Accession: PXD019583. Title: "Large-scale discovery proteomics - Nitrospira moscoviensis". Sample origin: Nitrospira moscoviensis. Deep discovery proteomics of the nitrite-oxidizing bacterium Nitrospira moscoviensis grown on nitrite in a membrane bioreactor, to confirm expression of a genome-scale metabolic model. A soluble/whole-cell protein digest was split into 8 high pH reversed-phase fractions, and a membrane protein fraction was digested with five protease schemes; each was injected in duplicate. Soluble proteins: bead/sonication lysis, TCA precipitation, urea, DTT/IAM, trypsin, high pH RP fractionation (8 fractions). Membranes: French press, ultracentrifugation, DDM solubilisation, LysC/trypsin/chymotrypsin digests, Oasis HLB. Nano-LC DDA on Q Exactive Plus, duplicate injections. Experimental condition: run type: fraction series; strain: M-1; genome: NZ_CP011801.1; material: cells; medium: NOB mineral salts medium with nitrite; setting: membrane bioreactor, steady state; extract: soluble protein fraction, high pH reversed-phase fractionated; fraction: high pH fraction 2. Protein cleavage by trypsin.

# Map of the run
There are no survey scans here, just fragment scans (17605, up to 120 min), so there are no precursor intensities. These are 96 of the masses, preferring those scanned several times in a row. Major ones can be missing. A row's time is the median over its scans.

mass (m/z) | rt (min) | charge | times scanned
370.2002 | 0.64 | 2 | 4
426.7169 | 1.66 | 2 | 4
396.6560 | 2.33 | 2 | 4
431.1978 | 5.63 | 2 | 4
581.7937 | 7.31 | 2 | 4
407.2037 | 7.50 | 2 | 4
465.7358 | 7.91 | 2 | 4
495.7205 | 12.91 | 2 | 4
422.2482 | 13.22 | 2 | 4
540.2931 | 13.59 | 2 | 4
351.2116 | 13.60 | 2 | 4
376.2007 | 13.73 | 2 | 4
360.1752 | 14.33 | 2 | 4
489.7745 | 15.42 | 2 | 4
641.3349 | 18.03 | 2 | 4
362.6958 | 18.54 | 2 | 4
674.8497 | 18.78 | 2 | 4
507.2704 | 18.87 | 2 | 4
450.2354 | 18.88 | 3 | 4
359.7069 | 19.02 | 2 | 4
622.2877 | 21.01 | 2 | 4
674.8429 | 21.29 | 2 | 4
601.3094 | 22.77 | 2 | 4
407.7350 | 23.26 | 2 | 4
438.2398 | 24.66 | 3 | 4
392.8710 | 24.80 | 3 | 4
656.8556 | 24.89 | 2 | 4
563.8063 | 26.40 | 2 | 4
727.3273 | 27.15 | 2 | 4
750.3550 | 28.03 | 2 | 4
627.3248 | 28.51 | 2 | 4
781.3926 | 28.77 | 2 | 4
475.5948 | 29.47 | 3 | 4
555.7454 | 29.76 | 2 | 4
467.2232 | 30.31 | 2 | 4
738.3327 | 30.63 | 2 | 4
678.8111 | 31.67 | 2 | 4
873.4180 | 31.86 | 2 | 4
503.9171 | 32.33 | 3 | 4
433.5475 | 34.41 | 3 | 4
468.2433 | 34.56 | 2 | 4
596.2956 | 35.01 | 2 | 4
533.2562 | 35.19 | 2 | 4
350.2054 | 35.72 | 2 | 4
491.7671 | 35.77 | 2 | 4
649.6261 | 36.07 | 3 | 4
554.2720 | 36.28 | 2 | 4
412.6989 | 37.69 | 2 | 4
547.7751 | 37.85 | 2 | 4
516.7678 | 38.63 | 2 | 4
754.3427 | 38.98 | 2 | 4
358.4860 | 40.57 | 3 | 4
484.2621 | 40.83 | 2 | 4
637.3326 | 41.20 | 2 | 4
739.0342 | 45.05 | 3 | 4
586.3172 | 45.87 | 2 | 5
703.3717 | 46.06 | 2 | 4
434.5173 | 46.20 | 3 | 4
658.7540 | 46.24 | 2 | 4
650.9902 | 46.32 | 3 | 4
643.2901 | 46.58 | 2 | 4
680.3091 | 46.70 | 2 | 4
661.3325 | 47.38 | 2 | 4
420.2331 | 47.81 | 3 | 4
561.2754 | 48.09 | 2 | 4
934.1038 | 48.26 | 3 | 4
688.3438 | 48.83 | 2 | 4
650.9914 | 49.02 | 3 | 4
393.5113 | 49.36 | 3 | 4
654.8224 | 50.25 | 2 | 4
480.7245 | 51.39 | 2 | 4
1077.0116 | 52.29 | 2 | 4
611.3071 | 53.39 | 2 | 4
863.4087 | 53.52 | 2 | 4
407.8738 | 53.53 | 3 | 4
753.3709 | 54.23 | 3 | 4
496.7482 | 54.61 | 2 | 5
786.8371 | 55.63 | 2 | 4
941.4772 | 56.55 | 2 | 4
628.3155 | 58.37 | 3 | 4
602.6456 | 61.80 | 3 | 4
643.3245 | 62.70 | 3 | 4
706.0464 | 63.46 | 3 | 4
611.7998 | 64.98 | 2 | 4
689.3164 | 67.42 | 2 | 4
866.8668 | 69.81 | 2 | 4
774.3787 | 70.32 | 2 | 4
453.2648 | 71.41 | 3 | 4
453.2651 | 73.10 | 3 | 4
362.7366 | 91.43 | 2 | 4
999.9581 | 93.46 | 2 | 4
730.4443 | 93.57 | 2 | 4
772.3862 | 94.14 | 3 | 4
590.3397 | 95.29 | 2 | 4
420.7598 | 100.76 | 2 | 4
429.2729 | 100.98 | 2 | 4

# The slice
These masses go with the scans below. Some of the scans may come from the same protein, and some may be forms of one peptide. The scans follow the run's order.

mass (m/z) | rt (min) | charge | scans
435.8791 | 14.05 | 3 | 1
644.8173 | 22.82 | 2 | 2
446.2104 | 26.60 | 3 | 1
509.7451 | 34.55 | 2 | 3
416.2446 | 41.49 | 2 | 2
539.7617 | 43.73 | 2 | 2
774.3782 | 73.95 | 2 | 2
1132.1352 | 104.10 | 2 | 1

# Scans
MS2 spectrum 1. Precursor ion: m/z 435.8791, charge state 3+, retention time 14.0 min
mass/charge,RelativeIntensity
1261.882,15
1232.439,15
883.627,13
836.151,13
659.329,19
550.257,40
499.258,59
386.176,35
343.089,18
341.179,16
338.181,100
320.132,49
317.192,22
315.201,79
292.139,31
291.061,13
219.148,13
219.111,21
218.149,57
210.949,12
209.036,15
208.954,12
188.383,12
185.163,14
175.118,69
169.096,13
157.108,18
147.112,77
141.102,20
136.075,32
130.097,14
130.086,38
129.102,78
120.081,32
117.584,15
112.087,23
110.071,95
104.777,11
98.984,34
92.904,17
Match: NRDLM[+15.9949]GATDPAK isolated at M+1 - 99%
Annotated peaks:
ion	m/z
y_1	147.112
y_2	218.149
y_3	315.201
y_7	659.329
b_3	386.176
b_4	499.258
y_1-H2O	129.102
y_1-NH3	130.086
Imm-R-NH3	112.087

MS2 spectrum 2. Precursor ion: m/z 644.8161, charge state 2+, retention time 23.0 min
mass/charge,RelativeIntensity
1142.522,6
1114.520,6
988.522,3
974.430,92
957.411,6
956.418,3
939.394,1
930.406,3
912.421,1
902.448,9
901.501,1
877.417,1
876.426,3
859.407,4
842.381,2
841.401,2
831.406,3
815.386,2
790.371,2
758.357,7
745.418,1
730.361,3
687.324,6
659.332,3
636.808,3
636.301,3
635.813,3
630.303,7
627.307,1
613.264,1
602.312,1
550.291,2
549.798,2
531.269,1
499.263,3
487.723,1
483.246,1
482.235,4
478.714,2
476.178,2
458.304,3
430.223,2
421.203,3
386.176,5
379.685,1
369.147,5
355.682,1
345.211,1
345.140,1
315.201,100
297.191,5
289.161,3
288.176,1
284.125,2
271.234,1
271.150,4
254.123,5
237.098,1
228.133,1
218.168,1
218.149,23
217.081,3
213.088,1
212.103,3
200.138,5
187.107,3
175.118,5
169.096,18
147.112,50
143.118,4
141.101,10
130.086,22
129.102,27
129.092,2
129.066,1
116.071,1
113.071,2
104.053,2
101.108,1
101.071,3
Match: NRDLMGATDPAK - 99%
Annotated peaks:
ion	m/z
y_1	147.112
y_2	218.149
y_3	315.201
y_4	430.223
y_5	531.269
y_6	602.312
y_7	659.332
y_8	790.371
b_2	271.150
b_3	386.176
b_4	499.263
b_5	630.303
b_6	687.324
b_7	758.357
b_7++	379.685
b_8	859.407
b_9	974.430
b_9++	487.723
b_11	1142.522
y_1-H2O	129.102
y_1-NH3	130.086
y_2-H2O	200.138
y_3-H2O	297.191
b_2-NH3	254.123
b_3-NH3	369.147
b_4-NH3	482.235
b_8-H2O	841.401
b_8-NH3	842.381
b_8-H2O++	421.203
b_9-H2O	956.418
b_9-NH3	957.411
b_9-H2O++	478.714
a_7	730.361
a_8	831.406
a_11	1114.520
p-H2O++	635.813
p-NH3++	636.301
GA-CO internal	101.071
GA internal	129.066
PA-CO internal	141.101
PA internal	169.096
DP internal	213.088
TD internal	217.081
DPA internal	284.125
GATD internal	345.140
Imm-K	101.108
Imm-M	104.053
p-NH3++ isotope	636.808

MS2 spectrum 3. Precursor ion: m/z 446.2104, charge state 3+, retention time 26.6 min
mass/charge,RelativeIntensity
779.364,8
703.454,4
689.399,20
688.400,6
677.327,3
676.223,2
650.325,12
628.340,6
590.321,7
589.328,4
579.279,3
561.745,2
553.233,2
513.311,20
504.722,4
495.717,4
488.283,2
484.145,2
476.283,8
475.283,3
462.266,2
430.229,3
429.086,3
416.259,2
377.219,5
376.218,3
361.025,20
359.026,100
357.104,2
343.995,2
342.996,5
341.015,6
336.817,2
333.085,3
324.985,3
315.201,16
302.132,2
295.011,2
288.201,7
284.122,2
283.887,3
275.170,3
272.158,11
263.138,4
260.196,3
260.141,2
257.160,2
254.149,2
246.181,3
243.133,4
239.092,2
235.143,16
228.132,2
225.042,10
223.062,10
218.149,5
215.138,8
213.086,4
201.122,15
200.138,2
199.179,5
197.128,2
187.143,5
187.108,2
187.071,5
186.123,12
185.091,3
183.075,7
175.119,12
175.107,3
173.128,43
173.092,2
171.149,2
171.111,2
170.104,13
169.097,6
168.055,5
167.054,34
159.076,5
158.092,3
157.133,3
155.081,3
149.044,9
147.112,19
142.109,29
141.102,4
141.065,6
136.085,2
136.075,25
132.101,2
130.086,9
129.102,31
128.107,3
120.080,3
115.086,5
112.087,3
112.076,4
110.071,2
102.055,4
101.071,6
Match: no confident match

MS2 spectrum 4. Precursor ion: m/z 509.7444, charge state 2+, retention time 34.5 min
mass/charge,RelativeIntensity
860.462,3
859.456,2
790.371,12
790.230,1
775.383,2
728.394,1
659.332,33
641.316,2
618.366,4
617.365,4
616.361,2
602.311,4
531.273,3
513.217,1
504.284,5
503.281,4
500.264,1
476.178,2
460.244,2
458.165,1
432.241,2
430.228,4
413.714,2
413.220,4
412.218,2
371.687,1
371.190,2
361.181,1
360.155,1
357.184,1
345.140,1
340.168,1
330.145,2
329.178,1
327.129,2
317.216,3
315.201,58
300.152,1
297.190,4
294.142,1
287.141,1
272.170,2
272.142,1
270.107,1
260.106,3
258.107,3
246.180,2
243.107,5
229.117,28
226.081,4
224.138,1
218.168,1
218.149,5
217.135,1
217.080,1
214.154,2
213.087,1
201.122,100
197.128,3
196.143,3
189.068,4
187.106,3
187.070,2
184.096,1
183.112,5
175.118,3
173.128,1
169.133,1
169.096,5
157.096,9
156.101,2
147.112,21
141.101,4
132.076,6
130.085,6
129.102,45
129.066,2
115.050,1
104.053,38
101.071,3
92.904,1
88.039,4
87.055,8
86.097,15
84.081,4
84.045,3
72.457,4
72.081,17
Relative to scan 2, this peptide measures about 270.14 Da lighter. Recurring here: scan 2's y_1, y_2, y_3, y_4, y_5, y_6, y_7 and y_8. Moved by the same mass: scan 2's b_4 to 229.117 (b_2 here), b_5 to 360.155 (b_3 here).
Match: DLMGATDPAK - 99%
Annotated peaks:
ion	m/z
y_1	147.112
y_2	218.149
y_3	315.201
y_4	430.228
y_5	531.273
y_6	602.311
y_7	659.332
y_8	790.371
b_2	229.117
b_3	360.155
y_1-H2O	129.102
y_1-NH3	130.085
y_3-H2O	297.190
y_4-H2O	412.218
y_7-H2O	641.316
a_1	88.039
a_2	201.122
GA-CO internal	101.071
GA internal	129.066
PA-CO internal	141.101
PA internal	169.096
MG internal	189.068
DP internal	213.087
TD internal	217.080
MGA internal	260.106
GATD internal	345.140
Imm-K-NH3	84.081
Imm-L/I	86.097
Imm-M	104.053

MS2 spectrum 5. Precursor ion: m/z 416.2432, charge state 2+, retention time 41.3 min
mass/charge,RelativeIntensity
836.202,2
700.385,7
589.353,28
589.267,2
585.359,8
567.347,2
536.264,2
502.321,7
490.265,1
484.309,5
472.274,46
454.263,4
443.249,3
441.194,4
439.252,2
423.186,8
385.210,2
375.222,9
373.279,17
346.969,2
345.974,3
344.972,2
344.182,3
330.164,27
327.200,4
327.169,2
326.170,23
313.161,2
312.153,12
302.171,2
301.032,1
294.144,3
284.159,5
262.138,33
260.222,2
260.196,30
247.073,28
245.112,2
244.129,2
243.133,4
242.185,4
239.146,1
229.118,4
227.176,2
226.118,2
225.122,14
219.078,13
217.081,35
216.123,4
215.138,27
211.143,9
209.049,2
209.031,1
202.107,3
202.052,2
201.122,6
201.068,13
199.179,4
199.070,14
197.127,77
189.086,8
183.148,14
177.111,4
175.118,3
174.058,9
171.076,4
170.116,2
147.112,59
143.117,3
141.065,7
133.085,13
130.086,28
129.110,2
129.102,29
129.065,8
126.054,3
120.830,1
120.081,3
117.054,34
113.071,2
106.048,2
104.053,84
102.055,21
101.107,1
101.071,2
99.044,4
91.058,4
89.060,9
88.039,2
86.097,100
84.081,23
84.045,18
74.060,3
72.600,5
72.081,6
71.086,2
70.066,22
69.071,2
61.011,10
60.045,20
Match: ELSELLK - 98%
Annotated peaks:
ion	m/z
y_1	147.112
y_2	260.196
y_3	373.279
y_4	502.321
y_5	589.353
b_2	243.133
b_3	330.164
y_1-H2O	129.102
y_1-NH3	130.086
y_2-H2O	242.185
y_4-H2O	484.309
b_2-H2O	225.122
b_3-H2O	312.153
b_4-H2O	441.194
a_1	102.055
a_2	215.138
a_3	302.171
LSEL internal	443.249
Imm-S	60.045
Imm-E-H2O	84.045
Imm-K-NH3	84.081
Imm-L/I	86.097
Imm-K	101.107
Likely also present: MDLPLDK [z=2] - b_2 247.073, y_2 262.138, y_3 375.222, y_4 472.274, y_5 585.359, y_6 700.385

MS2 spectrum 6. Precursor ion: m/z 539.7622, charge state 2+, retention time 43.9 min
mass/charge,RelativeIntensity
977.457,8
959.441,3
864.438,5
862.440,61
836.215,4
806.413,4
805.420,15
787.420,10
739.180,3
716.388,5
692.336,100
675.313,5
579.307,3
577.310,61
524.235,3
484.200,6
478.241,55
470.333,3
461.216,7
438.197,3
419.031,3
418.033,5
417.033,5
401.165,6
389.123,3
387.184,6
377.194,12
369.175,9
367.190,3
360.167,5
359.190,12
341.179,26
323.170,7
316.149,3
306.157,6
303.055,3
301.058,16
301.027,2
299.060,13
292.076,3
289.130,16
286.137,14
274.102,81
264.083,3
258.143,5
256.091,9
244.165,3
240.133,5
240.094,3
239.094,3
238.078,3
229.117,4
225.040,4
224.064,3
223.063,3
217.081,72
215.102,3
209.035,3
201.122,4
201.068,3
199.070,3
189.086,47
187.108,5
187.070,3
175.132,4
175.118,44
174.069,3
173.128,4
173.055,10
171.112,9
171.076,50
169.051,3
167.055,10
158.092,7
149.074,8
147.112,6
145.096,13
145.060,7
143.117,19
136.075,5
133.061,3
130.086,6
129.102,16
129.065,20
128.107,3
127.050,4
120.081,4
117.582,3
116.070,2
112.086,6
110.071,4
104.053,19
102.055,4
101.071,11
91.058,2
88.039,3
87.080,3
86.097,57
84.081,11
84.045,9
Match: TDGLDVTAMR - 99%
Annotated peaks:
ion	m/z
y_1	175.118
y_2	306.157
y_3	377.194
y_4	478.241
y_5	577.310
y_6	692.336
y_7	805.420
y_8	862.440
b_2	217.081
b_3	274.102
b_4	387.184
y_1-NH3	158.092
y_2-NH3	289.130
y_3-NH3	360.167
y_4-NH3	461.216
y_6-NH3	675.313
b_2-H2O	199.070
b_3-H2O	256.091
b_4-H2O	369.175
b_5-H2O	484.200
a_2	189.086
a_4	359.190
GL-CO internal	143.117
DG-CO internal	145.060
GL internal	171.112
DG internal	173.055
VT-CO internal	173.128
DV-CO internal	187.108
VT internal	201.122
DV internal	215.102
LD internal	229.117
DGL internal	286.137
DVT internal	316.149
DGLD internal	401.165
Imm-L/I	86.097
Imm-D	88.039
Imm-M	104.053
Imm-R-NH3	112.086

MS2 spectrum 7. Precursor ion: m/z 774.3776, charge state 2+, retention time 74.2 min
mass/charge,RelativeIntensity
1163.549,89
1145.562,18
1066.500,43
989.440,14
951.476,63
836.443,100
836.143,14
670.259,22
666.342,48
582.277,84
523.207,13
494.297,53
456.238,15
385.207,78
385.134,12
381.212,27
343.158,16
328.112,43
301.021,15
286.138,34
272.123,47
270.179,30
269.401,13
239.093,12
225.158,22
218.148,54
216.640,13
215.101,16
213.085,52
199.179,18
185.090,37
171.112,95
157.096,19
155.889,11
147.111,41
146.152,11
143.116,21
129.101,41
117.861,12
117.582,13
Match: none found

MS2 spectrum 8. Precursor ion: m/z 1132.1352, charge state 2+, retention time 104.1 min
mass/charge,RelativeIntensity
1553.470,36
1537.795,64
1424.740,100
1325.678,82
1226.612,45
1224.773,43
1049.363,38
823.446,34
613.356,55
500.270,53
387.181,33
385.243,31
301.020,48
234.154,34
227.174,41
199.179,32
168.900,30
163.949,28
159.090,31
Match: LLIDTGLIVVSTTNPFGLAYR - 90%
Annotated peaks:
ion	m/z
y_7	823.446
y_11	1226.612
y_12	1325.678
y_13	1424.740
b_2	227.174
b_6	613.356
a_2	199.179
TGLI internal	385.243

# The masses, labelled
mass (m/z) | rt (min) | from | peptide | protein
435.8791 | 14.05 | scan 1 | NRDLM[+15.9949]GATDPAK isolated at M+1 | ndk
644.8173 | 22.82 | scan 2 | NRDLMGATDPAK | ndk
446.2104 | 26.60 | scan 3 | unknown | -
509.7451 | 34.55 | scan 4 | DLMGATDPAK | ndk
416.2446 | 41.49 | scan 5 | ELSELLK | alaS
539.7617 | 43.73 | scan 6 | TDGLDVTAMR | alaS
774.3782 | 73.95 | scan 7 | unknown | -
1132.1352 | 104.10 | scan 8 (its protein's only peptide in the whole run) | LLIDTGLIVVSTTNPFGLAYR | cysNC (rests on one peptide)

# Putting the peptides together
- Scans 1, 2 and 4: 2 peptides of Nucleoside diphosphate kinase (ndk, A0A0K2GCA5). These scans cover residues 85-96 of its 139 residues.
- Scans 5 and 6: 2 peptides of Alanine--tRNA ligase (alaS, A0A0K2GD80). These scans cover residues 717-723 and 777-786 of its 877 residues.